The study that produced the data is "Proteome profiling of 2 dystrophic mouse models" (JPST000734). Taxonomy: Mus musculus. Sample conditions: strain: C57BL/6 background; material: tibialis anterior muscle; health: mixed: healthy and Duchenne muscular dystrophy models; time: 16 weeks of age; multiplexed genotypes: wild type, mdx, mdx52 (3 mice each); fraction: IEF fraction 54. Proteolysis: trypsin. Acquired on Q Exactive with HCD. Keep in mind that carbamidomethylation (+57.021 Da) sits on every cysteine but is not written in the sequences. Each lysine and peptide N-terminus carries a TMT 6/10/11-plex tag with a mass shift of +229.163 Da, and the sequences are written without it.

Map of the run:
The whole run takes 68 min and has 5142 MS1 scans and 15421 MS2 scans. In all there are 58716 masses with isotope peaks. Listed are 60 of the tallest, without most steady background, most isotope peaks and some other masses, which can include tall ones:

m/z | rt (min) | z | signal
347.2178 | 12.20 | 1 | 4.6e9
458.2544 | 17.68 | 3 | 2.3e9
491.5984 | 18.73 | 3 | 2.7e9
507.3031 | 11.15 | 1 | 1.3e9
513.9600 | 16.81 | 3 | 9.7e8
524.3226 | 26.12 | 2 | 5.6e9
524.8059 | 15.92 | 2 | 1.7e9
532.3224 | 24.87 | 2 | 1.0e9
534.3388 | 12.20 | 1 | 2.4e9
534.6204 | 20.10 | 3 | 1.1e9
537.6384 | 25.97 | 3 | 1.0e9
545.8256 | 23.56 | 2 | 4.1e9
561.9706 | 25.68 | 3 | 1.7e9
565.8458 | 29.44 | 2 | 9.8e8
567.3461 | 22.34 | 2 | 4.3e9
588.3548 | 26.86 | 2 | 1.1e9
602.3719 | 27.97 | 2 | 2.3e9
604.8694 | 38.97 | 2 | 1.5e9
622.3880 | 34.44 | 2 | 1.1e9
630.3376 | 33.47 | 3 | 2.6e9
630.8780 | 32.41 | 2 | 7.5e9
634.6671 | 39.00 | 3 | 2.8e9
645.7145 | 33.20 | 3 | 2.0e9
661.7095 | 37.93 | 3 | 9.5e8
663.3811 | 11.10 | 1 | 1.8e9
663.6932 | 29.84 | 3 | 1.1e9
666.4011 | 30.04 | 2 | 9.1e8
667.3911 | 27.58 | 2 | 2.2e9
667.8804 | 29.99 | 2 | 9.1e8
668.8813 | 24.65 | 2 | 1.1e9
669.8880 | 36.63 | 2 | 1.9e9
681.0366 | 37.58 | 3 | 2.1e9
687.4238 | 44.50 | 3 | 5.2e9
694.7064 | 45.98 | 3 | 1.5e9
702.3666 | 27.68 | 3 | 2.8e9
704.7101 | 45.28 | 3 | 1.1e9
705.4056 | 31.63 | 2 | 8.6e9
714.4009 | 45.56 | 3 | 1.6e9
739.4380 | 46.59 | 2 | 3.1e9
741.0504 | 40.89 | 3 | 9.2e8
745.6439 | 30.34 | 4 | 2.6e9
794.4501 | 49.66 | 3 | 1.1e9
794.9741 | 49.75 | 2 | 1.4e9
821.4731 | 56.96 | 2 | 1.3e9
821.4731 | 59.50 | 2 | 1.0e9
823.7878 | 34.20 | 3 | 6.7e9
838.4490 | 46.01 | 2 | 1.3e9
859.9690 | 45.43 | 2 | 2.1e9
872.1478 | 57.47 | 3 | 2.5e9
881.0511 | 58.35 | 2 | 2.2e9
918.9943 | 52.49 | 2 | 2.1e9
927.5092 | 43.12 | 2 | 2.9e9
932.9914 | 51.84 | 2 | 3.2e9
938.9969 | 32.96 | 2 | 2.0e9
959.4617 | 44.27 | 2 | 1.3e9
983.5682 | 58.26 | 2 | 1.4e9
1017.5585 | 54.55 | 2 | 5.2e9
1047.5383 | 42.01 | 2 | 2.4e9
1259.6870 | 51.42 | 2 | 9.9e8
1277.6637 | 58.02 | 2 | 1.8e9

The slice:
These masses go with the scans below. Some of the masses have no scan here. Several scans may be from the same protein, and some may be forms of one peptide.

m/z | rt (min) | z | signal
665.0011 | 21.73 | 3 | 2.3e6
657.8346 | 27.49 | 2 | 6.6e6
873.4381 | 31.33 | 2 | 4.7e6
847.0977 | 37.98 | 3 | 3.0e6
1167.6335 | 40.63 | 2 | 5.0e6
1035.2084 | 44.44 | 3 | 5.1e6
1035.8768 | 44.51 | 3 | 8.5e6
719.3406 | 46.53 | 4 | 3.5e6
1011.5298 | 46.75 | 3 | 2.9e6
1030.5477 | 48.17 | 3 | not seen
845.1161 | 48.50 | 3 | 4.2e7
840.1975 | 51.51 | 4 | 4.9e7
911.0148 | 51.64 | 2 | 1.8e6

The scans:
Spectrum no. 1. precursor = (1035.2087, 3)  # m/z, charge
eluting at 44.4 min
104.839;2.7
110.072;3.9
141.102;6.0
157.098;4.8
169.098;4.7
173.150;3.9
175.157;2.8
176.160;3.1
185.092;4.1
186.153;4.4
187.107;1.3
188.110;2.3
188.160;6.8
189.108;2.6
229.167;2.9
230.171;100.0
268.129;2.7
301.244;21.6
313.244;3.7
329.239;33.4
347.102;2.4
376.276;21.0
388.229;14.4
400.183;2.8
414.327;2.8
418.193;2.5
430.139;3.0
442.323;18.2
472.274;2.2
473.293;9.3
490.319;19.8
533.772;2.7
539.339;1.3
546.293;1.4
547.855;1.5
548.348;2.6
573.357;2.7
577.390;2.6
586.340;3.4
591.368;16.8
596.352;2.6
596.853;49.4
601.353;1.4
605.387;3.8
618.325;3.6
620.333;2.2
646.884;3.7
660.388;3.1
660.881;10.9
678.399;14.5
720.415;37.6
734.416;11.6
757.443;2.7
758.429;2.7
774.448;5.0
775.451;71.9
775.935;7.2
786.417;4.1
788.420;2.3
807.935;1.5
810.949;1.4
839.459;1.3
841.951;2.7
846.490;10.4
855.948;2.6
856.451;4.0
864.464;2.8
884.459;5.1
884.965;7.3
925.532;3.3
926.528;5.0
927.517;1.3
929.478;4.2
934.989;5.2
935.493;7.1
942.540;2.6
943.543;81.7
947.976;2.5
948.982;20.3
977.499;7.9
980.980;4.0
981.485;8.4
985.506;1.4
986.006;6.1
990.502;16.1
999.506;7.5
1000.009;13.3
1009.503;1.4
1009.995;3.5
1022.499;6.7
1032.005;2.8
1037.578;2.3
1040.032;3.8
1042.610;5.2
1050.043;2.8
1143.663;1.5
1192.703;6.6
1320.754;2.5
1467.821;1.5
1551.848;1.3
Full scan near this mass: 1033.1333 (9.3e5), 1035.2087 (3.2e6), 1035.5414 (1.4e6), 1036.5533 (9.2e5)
Fragment ions:
376.276  y1 +K
490.319  y2 +N
591.368  y3 +T
678.399  y4 +S
775.451  y5 +P
388.229  y5(2+)
846.490  y6 +A
943.543  y7 +P
472.274  y7(2+)
1042.610  y8 +V
1143.663  y9 +T
329.239  b1 +V
442.323  b2 +I
605.387  b3 +Y
720.415  b4 +D
539.339  b5(2+) +K
1192.703  b6 +D
596.853  b6(2+)
1320.754  b7 +Q
660.881  b7(2+)
1467.821  b8 +F
734.416  b8(2+)
807.935  b9(2+) +M(+15.99)
980.980  b12(2+) +CGE
473.293  y2-17
573.357  y3-18
660.388  y4-18
757.443  y5-18
758.429  y5-17
925.532  y7-18
1022.499  b13-18(2+)
301.244  a1
414.327  a2
577.390  a3
141.102  internal PA-28
157.098  internal PS-28
169.098  internal PA
185.092  internal PS
347.102  internal CGE
400.183  internal PSTN
601.353  internal KDQ
230.171  whole tag
981.485  b12(2+) iso1
Best candidate: VIYDKDQFM(+15.99)CGETVPAPSTNK [0.99]
Protein: Diphthamide biosynthesis protein 3 (Dph3, Q8K0W9)

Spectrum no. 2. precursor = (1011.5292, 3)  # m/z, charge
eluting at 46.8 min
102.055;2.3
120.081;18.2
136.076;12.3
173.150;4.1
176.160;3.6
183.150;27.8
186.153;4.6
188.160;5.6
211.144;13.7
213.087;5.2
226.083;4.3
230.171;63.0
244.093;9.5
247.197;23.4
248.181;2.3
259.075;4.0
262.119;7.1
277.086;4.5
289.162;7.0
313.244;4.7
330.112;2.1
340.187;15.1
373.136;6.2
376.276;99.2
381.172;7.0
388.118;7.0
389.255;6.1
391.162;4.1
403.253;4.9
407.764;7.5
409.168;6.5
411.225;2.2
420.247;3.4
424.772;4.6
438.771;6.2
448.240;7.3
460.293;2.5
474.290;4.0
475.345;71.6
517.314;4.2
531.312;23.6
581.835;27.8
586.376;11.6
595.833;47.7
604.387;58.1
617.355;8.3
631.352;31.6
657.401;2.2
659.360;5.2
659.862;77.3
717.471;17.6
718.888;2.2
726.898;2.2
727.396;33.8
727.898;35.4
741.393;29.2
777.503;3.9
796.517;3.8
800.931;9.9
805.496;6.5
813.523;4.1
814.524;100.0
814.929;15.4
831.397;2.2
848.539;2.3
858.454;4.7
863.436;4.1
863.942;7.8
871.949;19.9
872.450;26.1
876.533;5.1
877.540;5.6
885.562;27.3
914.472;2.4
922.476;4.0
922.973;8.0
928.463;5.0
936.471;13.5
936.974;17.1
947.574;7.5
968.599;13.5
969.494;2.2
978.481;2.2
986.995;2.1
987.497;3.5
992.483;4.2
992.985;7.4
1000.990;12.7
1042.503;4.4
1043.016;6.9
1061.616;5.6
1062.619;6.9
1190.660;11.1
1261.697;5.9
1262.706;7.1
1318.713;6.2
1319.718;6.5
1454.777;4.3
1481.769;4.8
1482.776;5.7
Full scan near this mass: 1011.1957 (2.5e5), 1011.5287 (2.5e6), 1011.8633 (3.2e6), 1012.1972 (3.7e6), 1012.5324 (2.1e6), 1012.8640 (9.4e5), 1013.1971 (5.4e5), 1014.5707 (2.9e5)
Fragment ions:
376.276  y1 +K
475.345  y2 +V
604.387  y3 +E
717.471  y4 +I
814.524  y5 +P
407.764  y5(2+)
885.562  y6 +A
448.240  b1 +W(+31.99)
805.496  b2 +K
403.253  b2(2+)
876.533  b3 +A
438.771  b3(2+)
947.574  b4 +A
474.290  b4(2+)
1061.616  b5 +N
531.312  b5(2+)
1190.660  b6 +E
595.833  b6(2+)
1261.697  b7 +A
631.352  b7(2+)
1318.713  b8 +G
659.862  b8(2+)
1481.769  b9 +Y
741.393  b9(2+)
814.929  b10(2+) +F
871.949  b11(2+) +N
936.471  b12(2+) +E
1000.990  b13(2+) +E
586.376  y3-18
796.517  y5-18
968.599  y7-64
863.436  b11-17(2+)
992.483  b13-17(2+)
420.247  a1
777.503  a2
848.539  a3
183.150  internal PI-28
211.144  internal PI
226.083  internal NE-18
244.093  internal NE
259.075  internal EM(+15.99)-18
262.119  internal FN
277.086  internal EM(+15.99)
340.187  internal PIE
373.136  internal NEE
391.162  internal FNE
411.225  internal APIE
102.055  immonium E
120.081  immonium F
136.076  immonium Y
230.171  whole tag
863.942  b11-17(2+) iso1
872.450  b11(2+) iso1
877.540  b3 iso1
936.974  b12(2+) iso1
992.985  b13-17(2+) iso1
1062.619  b5 iso1
1262.706  b7 iso1
1319.718  b8 iso1
1482.776  b9 iso1
Best candidate: W(+31.99)KAANEAGYFNEEM(+15.99)APIEVK [0.90]
Protein: 3-ketoacyl-CoA thiolase, mitochondrial (Acaa2, Q8BWT1)

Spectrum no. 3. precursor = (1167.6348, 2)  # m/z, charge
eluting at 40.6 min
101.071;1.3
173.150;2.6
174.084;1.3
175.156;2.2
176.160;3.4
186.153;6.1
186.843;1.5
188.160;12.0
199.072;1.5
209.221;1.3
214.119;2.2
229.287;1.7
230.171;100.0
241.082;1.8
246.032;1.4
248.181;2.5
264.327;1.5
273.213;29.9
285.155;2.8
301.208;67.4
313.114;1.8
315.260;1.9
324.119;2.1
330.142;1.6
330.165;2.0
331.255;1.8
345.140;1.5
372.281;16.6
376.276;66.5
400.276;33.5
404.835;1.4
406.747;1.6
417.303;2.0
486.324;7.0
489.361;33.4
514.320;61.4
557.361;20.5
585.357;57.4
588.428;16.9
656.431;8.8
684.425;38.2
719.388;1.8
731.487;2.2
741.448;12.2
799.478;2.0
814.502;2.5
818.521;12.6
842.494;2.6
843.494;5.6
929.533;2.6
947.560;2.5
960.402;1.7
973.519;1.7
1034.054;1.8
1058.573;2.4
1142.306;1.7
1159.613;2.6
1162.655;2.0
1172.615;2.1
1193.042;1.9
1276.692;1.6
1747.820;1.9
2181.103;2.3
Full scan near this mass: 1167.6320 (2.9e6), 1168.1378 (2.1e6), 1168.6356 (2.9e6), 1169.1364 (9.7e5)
Fragment ions:
376.276  y1 +K
489.361  y2 +I
588.428  y3 +V
731.487  y4 +E(+14.02)
818.521  y5 +S
947.560  y6 +E
1162.655  y8 +SQ
1276.692  y9 +N
301.208  b1 +A
400.276  b2 +V
514.320  b3 +N
585.357  b4 +A
684.425  b5 +V
741.448  b6 +G
842.494  b7 +T
929.533  b8 +S
1058.573  b9 +E
1172.615  b10 +N
273.213  a1
372.281  a2
486.324  a3
557.361  a4
656.431  a5
814.502  a7
214.119  internal VN
285.155  internal VNA
330.142  internal NSQ
330.165  internal SE(+14.02)V
345.140  internal SQE
101.071  immonium Q
230.171  whole tag
Best candidate: AVNAVGTSENSQESE(+14.02)VIK [0.90]
Protein: Myomesin 2 (Myom2, Q14BI5)

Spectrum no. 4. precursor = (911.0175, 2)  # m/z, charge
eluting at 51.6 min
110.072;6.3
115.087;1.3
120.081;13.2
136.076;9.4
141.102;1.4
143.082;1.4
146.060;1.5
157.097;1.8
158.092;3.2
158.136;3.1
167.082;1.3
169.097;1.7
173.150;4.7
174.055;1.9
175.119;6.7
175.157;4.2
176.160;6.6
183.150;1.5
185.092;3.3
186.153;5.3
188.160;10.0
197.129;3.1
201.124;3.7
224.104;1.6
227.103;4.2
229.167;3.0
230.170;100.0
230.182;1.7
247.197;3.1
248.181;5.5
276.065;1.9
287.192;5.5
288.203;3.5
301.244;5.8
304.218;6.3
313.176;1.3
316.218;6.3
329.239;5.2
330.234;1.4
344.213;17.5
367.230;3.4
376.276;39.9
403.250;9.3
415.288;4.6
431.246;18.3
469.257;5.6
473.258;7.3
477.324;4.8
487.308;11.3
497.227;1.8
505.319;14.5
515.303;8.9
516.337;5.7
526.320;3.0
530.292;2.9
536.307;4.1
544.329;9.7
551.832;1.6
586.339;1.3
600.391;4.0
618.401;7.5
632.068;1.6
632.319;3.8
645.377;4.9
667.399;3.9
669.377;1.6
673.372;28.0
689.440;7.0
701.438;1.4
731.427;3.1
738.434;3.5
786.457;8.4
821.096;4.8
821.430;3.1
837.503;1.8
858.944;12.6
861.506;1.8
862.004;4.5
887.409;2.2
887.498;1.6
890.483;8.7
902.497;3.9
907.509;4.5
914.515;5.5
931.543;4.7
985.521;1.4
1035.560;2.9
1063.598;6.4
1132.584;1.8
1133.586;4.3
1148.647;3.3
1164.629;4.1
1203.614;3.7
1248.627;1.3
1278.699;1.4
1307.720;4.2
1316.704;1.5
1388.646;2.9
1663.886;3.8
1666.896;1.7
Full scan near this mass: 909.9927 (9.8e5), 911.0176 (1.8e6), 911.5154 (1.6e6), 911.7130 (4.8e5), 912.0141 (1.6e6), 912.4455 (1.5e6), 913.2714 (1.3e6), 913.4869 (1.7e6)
Fragment ions:
376.276  y1 +K
505.319  y2 +E
618.401  y3 +L
689.440  y4 +A
907.509  y5 +W(+31.99)
1035.560  y6 +Q
1148.647  y7 +L
344.213  b1 +N
431.246  b2 +S
544.329  b3 +L
673.372  b4 +E
786.457  b5 +L
914.515  b6 +Q
1132.584  b7 +W(+31.99)
1203.614  b8 +A
1316.704  b9 +L
487.308  y2-18
600.391  y3-18
890.483  y5-17
526.320  b3-18
316.218  a1
403.250  a2
516.337  a3
645.377  a4
902.497  precursor-17(2+)
230.170  whole tag
Best candidate: NSLELQW(+31.99)ALEK [0.90]
Protein: A-kinase anchor protein 9 (Akap9, Q70FJ1)

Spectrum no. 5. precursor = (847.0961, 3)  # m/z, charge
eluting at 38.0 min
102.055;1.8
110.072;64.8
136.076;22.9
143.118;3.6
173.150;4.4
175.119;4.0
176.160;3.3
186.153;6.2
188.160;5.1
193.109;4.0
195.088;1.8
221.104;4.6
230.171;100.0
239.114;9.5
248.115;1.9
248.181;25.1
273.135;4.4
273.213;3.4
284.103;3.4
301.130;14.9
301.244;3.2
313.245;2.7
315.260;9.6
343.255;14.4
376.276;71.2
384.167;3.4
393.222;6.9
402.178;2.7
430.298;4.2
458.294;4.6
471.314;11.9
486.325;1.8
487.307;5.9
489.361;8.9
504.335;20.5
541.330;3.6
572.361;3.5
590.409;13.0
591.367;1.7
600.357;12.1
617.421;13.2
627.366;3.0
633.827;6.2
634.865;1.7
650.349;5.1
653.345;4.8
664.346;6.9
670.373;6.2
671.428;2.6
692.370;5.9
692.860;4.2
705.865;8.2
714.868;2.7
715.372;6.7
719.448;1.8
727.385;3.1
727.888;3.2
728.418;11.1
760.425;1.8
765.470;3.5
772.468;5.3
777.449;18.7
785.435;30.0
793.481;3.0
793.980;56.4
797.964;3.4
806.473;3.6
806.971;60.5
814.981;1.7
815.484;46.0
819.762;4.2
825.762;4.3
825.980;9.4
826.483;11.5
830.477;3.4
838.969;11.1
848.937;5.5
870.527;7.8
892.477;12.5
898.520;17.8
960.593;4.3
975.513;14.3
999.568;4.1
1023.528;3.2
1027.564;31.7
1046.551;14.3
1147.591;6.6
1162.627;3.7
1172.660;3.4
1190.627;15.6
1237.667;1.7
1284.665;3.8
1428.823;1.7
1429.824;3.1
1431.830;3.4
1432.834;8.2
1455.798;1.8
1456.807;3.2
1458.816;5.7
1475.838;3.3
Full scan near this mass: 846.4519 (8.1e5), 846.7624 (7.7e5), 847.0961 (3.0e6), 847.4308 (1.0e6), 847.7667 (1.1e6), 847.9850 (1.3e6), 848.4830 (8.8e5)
Fragment ions:
376.276  y1 +K
504.335  y2 +Q
617.421  y3 +L
777.449  y4 +C
892.477  y5 +D
343.255  b1 +I
471.314  b2 +Q
600.357  b3 +E
728.418  b4 +Q
785.435  b5 +G
898.520  b6 +I
1027.564  b7 +E
1190.627  b8 +Y
664.346  b9(2+) +H
714.868  b10(2+) +T
486.325  y2-18
487.307  y2-17
760.425  y4-17
975.513  y6-64
1046.551  y7-64
1284.665  y9-64
705.865  b10-18(2+)
315.260  a1
572.361  a3
870.527  a6
999.568  a7
1162.627  a8
384.167  internal YHT-18
402.178  internal YHT
102.055  immonium E
110.072  immonium H
136.076  immonium Y
230.171  whole tag
715.372  b10(2+) iso1
Best candidate: IQEQGIEYHTAM(+15.99)DCLQK as its M+1 isotope [0.99]
Protein: A-kinase anchor protein 9 (Akap9, Q70FJ1)

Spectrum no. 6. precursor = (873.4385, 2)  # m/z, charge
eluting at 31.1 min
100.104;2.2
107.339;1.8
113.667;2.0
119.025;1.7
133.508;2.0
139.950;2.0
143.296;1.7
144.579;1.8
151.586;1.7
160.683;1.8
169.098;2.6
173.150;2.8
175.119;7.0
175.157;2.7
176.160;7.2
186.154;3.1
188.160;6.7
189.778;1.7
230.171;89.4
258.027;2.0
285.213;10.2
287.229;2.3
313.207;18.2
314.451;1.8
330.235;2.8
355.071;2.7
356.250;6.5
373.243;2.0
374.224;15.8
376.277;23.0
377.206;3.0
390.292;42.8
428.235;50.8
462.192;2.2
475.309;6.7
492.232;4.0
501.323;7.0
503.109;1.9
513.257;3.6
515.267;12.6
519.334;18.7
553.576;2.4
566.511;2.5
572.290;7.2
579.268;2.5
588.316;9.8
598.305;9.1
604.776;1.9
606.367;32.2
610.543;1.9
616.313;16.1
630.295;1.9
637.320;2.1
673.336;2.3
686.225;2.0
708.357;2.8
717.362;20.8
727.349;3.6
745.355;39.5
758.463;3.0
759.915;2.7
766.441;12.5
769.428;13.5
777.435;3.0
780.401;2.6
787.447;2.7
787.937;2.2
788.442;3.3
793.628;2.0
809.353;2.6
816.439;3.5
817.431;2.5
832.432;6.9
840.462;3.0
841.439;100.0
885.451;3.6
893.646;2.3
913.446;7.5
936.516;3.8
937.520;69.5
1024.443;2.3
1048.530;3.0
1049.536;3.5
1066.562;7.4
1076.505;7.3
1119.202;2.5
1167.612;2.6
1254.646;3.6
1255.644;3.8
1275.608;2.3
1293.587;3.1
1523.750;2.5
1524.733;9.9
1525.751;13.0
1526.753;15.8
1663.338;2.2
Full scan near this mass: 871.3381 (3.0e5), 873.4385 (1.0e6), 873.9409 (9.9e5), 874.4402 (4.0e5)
Fragment ions:
376.277  y1 +K
519.334  y2 +E(+14.02)
606.367  y3 +S
769.428  y4 +Y
840.462  y5 +A
937.520  y6 +P
1066.562  y7 +E
1167.612  y8 +T
1254.646  y9 +S
377.206  b1 +M(+15.99)
492.232  b2 +D
579.268  b3 +S
809.353  b5 +TE
501.323  y2-18
1049.536  y7-17
428.235  b2-64
515.267  b3-64
616.313  b4-64
745.355  b5-64
913.446  b7-64
1076.505  b8-64
841.439  precursor-64(2+)
230.171  whole tag
1255.644  y9 iso1
Best candidate: M(+15.99)DSTEPAYSE(+14.02)K [0.90]
Protein: Elongation factor 1-alpha 2 (Eef1a2, P62631)

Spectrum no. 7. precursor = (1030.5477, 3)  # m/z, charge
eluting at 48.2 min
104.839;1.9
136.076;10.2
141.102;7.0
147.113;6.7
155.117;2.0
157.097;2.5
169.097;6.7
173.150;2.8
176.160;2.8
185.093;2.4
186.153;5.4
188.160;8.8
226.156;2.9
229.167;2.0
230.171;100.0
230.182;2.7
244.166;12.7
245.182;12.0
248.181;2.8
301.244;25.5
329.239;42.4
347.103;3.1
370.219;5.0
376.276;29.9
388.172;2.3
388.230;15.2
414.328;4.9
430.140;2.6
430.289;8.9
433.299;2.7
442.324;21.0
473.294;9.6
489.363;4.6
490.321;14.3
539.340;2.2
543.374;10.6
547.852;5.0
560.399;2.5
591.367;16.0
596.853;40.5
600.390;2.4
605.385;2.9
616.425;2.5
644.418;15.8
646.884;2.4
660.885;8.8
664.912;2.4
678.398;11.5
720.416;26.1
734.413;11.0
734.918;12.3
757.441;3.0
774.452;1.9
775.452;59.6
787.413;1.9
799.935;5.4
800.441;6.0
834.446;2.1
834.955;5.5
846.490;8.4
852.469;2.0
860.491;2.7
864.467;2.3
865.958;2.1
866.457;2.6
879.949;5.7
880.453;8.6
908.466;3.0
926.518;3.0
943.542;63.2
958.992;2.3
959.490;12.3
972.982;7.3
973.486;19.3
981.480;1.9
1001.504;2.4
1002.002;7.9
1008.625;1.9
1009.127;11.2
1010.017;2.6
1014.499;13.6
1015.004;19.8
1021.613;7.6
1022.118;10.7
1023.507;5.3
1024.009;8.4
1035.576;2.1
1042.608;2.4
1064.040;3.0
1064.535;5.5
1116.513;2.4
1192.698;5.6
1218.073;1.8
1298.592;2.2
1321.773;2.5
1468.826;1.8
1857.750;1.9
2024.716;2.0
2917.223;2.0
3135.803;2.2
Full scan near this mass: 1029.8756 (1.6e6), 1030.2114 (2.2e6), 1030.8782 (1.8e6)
Fragment ions:
376.276  y1 +K
490.321  y2 +N
591.367  y3 +T
678.398  y4 +S
775.452  y5 +P
388.230  y5(2+)
846.490  y6 +A
943.542  y7 +P
1042.608  y8 +V
329.239  b1 +V
442.324  b2 +I
605.385  b3 +Y
720.416  b4 +D
539.340  b5(2+) +K
1192.698  b6 +D
596.853  b6(2+)
660.885  b7(2+) +Q
734.413  b8(2+) +F
799.935  b9(2+) +M
879.949  b10(2+) +C
908.466  b11(2+) +G
972.982  b12(2+) +E
1023.507  b13(2+) +T
473.294  y2-17
757.441  y5-18
926.518  y7-17
1014.499  b13-18(2+)
1015.004  b13-17(2+)
1064.040  b14-18(2+)
1064.535  b14-17(2+)
301.244  a1
414.328  a2
141.102  internal PA-28
157.097  internal PS-28
169.097  internal PA
185.093  internal PS
347.103  internal CGE
136.076  immonium Y
230.171  whole tag
734.918  b8(2+) iso1
800.441  b9(2+) iso1
880.453  b10(2+) iso1
973.486  b12(2+) iso1
1024.009  b13(2+) iso1
Best candidate: VIYDKDQFMCGETVPAPSTNK as its M+2 isotope [0.99]
Protein: Diphthamide biosynthesis protein 3 (Dph3, Q8K0W9)

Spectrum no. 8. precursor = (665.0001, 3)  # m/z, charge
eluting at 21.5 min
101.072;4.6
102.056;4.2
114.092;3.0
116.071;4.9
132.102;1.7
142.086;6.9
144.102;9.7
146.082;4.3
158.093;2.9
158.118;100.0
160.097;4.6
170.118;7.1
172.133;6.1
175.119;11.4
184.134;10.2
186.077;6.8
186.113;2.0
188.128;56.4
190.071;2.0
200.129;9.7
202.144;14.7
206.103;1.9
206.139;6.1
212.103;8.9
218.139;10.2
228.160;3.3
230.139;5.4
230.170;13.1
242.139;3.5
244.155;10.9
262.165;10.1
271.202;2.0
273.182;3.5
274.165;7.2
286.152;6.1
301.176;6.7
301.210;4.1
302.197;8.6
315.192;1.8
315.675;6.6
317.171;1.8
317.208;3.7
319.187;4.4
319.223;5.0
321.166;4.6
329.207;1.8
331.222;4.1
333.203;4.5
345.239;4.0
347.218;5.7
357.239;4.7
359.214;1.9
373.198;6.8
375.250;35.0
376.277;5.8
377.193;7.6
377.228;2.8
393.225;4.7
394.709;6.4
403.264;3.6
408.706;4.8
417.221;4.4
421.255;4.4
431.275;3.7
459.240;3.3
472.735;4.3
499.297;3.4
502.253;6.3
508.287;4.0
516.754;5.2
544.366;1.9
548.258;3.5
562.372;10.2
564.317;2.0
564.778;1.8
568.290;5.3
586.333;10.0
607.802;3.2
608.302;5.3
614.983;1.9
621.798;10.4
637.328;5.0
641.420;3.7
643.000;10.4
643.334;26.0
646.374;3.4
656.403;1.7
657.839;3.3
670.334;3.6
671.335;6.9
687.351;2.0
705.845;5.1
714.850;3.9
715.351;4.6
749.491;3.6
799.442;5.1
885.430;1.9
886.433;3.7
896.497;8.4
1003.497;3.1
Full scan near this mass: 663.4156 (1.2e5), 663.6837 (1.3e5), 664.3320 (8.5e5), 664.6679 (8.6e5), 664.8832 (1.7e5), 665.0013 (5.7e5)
Fragment ions:
175.119  y1 +R
359.214  b1 +E
315.675  b3(2+) +RD
408.706  b5(2+) +GE
472.735  b6(2+) +Q
564.778  b8(2+) +SP
621.798  b9(2+) +N
671.335  b10(2+) +V
714.850  b11(2+) +S
158.093  y1-17
286.152  y2-17
499.297  y4-64
586.333  y5-64
799.442  y7-64
896.497  y8-64
670.334  b4-17
705.845  b11-18(2+)
331.222  a1
643.000  precursor-64(3+)
101.072  immonium Q
102.056  immonium E
230.170  whole tag
643.334  precursor-64(3+) iso1
715.351  b11(2+) iso1
Best candidate: ERDGEQSPNVSLM(+15.99)QR as its M+2 isotope [0.70]
Protein: DDB1- and CUL4-associated factor 6 (Dcaf6, Q9DC22), if the peptide is right

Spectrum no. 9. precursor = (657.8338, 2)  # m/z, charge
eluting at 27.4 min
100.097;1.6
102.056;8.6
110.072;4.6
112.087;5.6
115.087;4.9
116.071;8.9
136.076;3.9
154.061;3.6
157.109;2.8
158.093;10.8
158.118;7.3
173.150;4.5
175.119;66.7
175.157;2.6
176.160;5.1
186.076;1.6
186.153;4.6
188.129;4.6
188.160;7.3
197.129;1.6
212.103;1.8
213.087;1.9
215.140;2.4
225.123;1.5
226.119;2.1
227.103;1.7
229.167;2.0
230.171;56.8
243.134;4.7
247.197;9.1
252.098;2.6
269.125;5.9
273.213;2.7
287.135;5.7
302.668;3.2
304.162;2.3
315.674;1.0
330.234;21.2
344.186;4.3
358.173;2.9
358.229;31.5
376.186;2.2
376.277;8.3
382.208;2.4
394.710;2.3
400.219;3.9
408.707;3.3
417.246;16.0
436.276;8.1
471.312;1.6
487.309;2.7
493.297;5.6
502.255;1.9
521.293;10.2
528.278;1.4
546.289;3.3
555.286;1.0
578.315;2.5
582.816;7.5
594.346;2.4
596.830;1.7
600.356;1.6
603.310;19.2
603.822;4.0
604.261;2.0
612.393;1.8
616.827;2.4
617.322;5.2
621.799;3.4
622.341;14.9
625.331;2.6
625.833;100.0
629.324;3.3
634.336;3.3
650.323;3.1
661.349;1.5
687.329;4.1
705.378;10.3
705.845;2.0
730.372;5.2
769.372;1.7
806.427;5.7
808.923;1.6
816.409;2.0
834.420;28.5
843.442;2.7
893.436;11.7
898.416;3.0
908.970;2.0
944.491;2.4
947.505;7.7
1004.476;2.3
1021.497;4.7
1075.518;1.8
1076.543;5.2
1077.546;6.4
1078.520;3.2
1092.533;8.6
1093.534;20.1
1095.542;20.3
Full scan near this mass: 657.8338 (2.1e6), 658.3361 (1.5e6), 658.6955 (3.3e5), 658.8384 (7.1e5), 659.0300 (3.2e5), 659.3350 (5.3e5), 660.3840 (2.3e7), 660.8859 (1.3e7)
Fragment ions:
175.119  y1 +R
304.162  y2 +E
417.246  y3 +L
546.289  y4 +E
358.229  b1 +Q
521.293  b2 +Y
622.341  b3 +T
769.372  b4 +M(+15.99)
898.416  b5 +E
157.109  y1-18
158.093  y1-17
287.135  y2-17
400.219  y3-17
528.278  y4-18
629.324  y5-64
730.372  y6-64
893.436  y7-64
705.378  b4-64
834.420  b5-64
947.505  b6-64
1076.543  b7-64
330.234  a1
493.297  a2
594.346  a3
625.833  precursor-64(2+)
102.056  immonium E
112.087  immonium R-17
136.076  immonium Y
230.171  whole tag
1077.546  b7-64 iso1
Best candidate: QYTM(+15.99)ELER [0.99]
Protein: UDP-N-acetylglucosamine--peptide N-acetylglucosaminyltransferase 110 kDa subunit (Ogt, Q8CGY8)

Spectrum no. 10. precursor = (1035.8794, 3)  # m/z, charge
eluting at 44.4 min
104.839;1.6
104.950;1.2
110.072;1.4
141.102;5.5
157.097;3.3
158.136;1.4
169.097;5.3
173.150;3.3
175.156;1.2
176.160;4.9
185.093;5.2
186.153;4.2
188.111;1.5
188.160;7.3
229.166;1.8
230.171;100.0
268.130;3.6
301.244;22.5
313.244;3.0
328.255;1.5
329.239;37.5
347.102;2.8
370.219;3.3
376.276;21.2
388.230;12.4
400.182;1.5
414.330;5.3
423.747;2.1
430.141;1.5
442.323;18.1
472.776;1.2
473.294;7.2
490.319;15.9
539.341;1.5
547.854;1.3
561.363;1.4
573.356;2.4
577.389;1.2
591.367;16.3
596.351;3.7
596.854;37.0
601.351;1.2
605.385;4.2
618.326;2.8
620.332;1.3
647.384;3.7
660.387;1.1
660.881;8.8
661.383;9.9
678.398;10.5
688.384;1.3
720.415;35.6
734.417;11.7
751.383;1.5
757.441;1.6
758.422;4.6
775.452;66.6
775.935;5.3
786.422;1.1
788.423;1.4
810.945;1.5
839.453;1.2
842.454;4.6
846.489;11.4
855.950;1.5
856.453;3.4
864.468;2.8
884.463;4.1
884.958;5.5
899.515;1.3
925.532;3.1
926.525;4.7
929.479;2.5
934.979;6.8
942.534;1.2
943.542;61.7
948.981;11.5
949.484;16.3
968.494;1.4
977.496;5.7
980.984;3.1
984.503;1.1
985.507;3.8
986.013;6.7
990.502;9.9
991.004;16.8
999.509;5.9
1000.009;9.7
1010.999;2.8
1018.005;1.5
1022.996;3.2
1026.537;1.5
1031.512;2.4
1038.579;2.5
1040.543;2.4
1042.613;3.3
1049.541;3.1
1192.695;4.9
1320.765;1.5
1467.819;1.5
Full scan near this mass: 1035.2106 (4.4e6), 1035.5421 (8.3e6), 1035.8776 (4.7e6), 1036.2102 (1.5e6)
Fragment ions:
376.276  y1 +K
490.319  y2 +N
591.367  y3 +T
678.398  y4 +S
775.452  y5 +P
388.230  y5(2+)
846.489  y6 +A
423.747  y6(2+)
943.542  y7 +P
1042.613  y8 +V
329.239  b1 +V
442.323  b2 +I
605.385  b3 +Y
720.415  b4 +D
539.341  b5(2+) +K
1192.695  b6 +D
596.854  b6(2+)
1320.765  b7 +Q
660.881  b7(2+)
1467.819  b8 +F
734.417  b8(2+)
980.984  b12(2+)
1031.512  b13(2+) +T
473.294  y2-17
573.356  y3-18
660.387  y4-18
757.441  y5-18
758.422  y5-17
925.532  y7-18
1022.996  b13-17(2+)
301.244  a1
414.330  a2
577.389  a3
141.102  internal PA-28
157.097  internal PS-28
169.097  internal PA
185.093  internal PS
347.102  internal CGE
400.182  internal PSTN
601.351  internal KDQ
751.383  internal YDKD
230.171  whole tag
661.383  b7(2+) iso1
Best candidate: VIYDKDQFM(+15.99)CGETVPAPSTNK as its M+2 isotope [0.99]
Protein: Diphthamide biosynthesis protein 3 (Dph3, Q8K0W9)

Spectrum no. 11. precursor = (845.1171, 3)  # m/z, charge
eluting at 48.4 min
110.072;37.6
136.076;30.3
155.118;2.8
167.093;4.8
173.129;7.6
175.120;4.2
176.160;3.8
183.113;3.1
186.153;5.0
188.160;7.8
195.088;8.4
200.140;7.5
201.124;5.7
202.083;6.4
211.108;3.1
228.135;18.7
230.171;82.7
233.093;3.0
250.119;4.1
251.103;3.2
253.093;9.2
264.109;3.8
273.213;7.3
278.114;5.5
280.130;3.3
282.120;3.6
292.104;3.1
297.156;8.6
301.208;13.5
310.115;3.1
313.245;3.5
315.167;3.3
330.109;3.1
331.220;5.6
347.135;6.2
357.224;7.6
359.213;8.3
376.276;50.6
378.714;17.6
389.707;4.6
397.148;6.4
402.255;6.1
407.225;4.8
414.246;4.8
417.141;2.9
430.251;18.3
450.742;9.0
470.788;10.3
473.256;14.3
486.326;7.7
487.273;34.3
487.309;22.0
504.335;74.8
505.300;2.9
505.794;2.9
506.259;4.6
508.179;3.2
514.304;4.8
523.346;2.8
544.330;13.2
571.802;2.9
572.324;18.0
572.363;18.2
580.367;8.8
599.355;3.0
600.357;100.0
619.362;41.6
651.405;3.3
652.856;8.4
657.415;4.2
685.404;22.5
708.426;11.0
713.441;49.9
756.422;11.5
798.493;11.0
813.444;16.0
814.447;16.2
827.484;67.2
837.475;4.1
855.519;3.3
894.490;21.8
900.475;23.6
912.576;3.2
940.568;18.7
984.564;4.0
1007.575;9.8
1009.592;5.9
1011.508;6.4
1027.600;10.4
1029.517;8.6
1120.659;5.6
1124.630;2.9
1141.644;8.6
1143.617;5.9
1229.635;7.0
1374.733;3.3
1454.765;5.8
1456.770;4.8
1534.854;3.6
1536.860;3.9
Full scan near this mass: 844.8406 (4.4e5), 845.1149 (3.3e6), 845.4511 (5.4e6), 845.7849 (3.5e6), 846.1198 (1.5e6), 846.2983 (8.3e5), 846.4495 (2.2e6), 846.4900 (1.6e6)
Fragment ions:
376.276  y1 +K
504.335  y2 +Q
619.362  y3 +D
756.422  y4 +H
378.714  y4(2+)
813.444  y5 +G
407.225  y5(2+)
900.475  y6 +S
450.742  y6(2+)
1029.517  y7 +E
571.802  y8(2+) +L
1229.635  y9 +S
301.208  b1 +A
430.251  b2 +E
487.273  b3 +G
600.357  b4 +L
713.441  b5 +I
827.484  b6 +N
940.568  b7 +L
1027.600  b8 +S
1141.644  b9 +N
486.326  y2-18
487.309  y2-17
1011.508  y7-18
506.259  y7-18(2+)
1009.592  b8-18
273.213  a1
402.255  a2
572.363  a4
912.576  a7
167.093  internal GH-28
173.129  internal LS-28
183.113  internal LS-18
195.088  internal GH
200.140  internal IN-28
201.124  internal LS
202.083  internal SN
228.135  internal IN
233.093  internal YS-18
250.119  internal NY-28
251.103  internal YS
253.093  internal HD
264.109  internal SGH-18
278.114  internal NY
282.120  internal SGH
297.156  internal NLS-18
310.115  internal GHD
315.167  internal NLS
397.148  internal SGHD
110.072  immonium H
136.076  immonium Y
230.171  whole tag
814.447  y5 iso1
Best candidate: AEGLINLSNYSLESGHDQK [0.99]
Protein: Connector enhancer of kinase suppressor of Ras 1 (Cnksr1, A2A9K7)

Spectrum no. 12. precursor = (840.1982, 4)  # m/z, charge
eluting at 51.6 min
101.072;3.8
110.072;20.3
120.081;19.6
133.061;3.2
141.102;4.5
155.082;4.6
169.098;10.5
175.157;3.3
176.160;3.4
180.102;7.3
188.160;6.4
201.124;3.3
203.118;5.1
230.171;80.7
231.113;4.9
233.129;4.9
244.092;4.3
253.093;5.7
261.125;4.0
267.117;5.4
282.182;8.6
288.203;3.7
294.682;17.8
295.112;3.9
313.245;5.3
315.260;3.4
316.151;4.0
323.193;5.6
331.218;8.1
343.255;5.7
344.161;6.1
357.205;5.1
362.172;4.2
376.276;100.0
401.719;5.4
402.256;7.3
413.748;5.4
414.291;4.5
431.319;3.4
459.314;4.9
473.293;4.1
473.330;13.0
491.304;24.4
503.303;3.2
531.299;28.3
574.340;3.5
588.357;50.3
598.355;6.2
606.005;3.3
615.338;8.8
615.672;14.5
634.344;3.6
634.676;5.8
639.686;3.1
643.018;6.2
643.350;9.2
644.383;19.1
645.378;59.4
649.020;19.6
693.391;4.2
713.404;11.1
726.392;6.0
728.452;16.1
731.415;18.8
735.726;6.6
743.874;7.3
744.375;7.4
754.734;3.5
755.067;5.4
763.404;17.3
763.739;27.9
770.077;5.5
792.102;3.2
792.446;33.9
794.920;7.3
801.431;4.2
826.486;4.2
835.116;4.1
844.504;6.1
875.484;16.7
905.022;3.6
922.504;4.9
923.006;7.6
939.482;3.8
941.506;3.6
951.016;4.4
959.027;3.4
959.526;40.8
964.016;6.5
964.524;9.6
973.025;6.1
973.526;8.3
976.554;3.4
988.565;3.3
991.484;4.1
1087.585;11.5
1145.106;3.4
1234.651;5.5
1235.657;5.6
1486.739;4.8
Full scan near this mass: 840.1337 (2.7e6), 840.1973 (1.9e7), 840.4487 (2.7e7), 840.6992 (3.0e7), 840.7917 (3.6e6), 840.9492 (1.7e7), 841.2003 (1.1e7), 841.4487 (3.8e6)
Fragment ions:
376.276  y1 +K
491.304  y2 +D
588.357  y3 +P
294.682  y3(2+)
645.378  y4 +G
323.193  y4(2+)
792.446  y5 +F
939.482  y6 +M(+15.99)
331.218  b1 +T
402.256  b2 +A
531.299  b3 +E
644.383  b4 +L
731.415  b5 +S
844.504  b6 +L
959.526  b7 +D
1087.585  b8 +Q
1234.651  b9 +F
1486.739  b11 +HD
743.874  b11(2+)
922.504  b12(2+) +K
615.338  b12(3+)
973.025  b13(2+) +T
649.020  b13(3+)
735.726  b15(3+) +PY
473.293  y2-18
875.484  y6-64
988.565  y7-64
713.404  b5-18
826.486  b6-18
964.016  b13-18(2+)
1145.106  b16-17(2+)
503.303  a3
155.082  internal GP
201.124  internal LS
233.129  internal PY-28
244.092  internal DQ
253.093  internal HD
261.125  internal PY
267.117  internal M(+15.99)F-28
295.112  internal M(+15.99)F
316.151  internal SLD
344.161  internal TPY-18
362.172  internal TPY
431.319  internal KT-28
459.314  internal KT
574.340  internal DKT
101.072  immonium Q
110.072  immonium H
120.081  immonium F
230.171  whole tag
615.672  b12(3+) iso1
744.375  b11(2+) iso1
923.006  b12(2+) iso1
964.524  b13-18(2+) iso1
973.526  b13(2+) iso1
1235.657  b9 iso1
Best candidate: TAELSLDQFHDKTPYTIM(+15.99)FGPDK [0.99]
Protein: Calnexin (Canx, P35564)

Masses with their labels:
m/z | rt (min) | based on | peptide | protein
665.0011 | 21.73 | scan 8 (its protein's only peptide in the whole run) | ERDGEQSPNVSLM(+15.99)QR as its M+2 isotope (uncertain) | Dcaf6, if the peptide is right (rests on one peptide)
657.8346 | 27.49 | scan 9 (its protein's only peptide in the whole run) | QYTM(+15.99)ELER | Ogt (rests on one peptide)
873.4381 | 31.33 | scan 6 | M(+15.99)DSTEPAYSE(+14.02)K | Eef1a2
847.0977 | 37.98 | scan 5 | IQEQGIEYHTAM(+15.99)DCLQK as its M+1 isotope | Akap9
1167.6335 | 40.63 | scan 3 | AVNAVGTSENSQESE(+14.02)VIK | Myom2
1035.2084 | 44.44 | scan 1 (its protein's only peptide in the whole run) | VIYDKDQFM(+15.99)CGETVPAPSTNK | Dph3 (rests on one peptide)
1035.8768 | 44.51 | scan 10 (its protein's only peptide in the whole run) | VIYDKDQFM(+15.99)CGETVPAPSTNK as its M+2 isotope | Dph3 (rests on one peptide)
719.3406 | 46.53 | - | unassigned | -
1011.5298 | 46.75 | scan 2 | W(+31.99)KAANEAGYFNEEM(+15.99)APIEVK | Acaa2
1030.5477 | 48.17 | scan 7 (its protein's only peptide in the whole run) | VIYDKDQFMCGETVPAPSTNK as its M+2 isotope | Dph3 (rests on one peptide)
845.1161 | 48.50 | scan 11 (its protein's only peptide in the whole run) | AEGLINLSNYSLESGHDQK | Cnksr1 (rests on one peptide)
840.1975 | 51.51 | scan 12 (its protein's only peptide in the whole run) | TAELSLDQFHDKTPYTIM(+15.99)FGPDK | Canx (rests on one peptide)
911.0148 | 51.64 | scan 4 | NSLELQW(+31.99)ALEK | Akap9

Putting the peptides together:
- Scans 4 and 5: 2 peptides of A-kinase anchor protein 9 (Akap9, Q70FJ1). These scans cover residues 2961-2977 and 3107-3117 of its 3797 residues.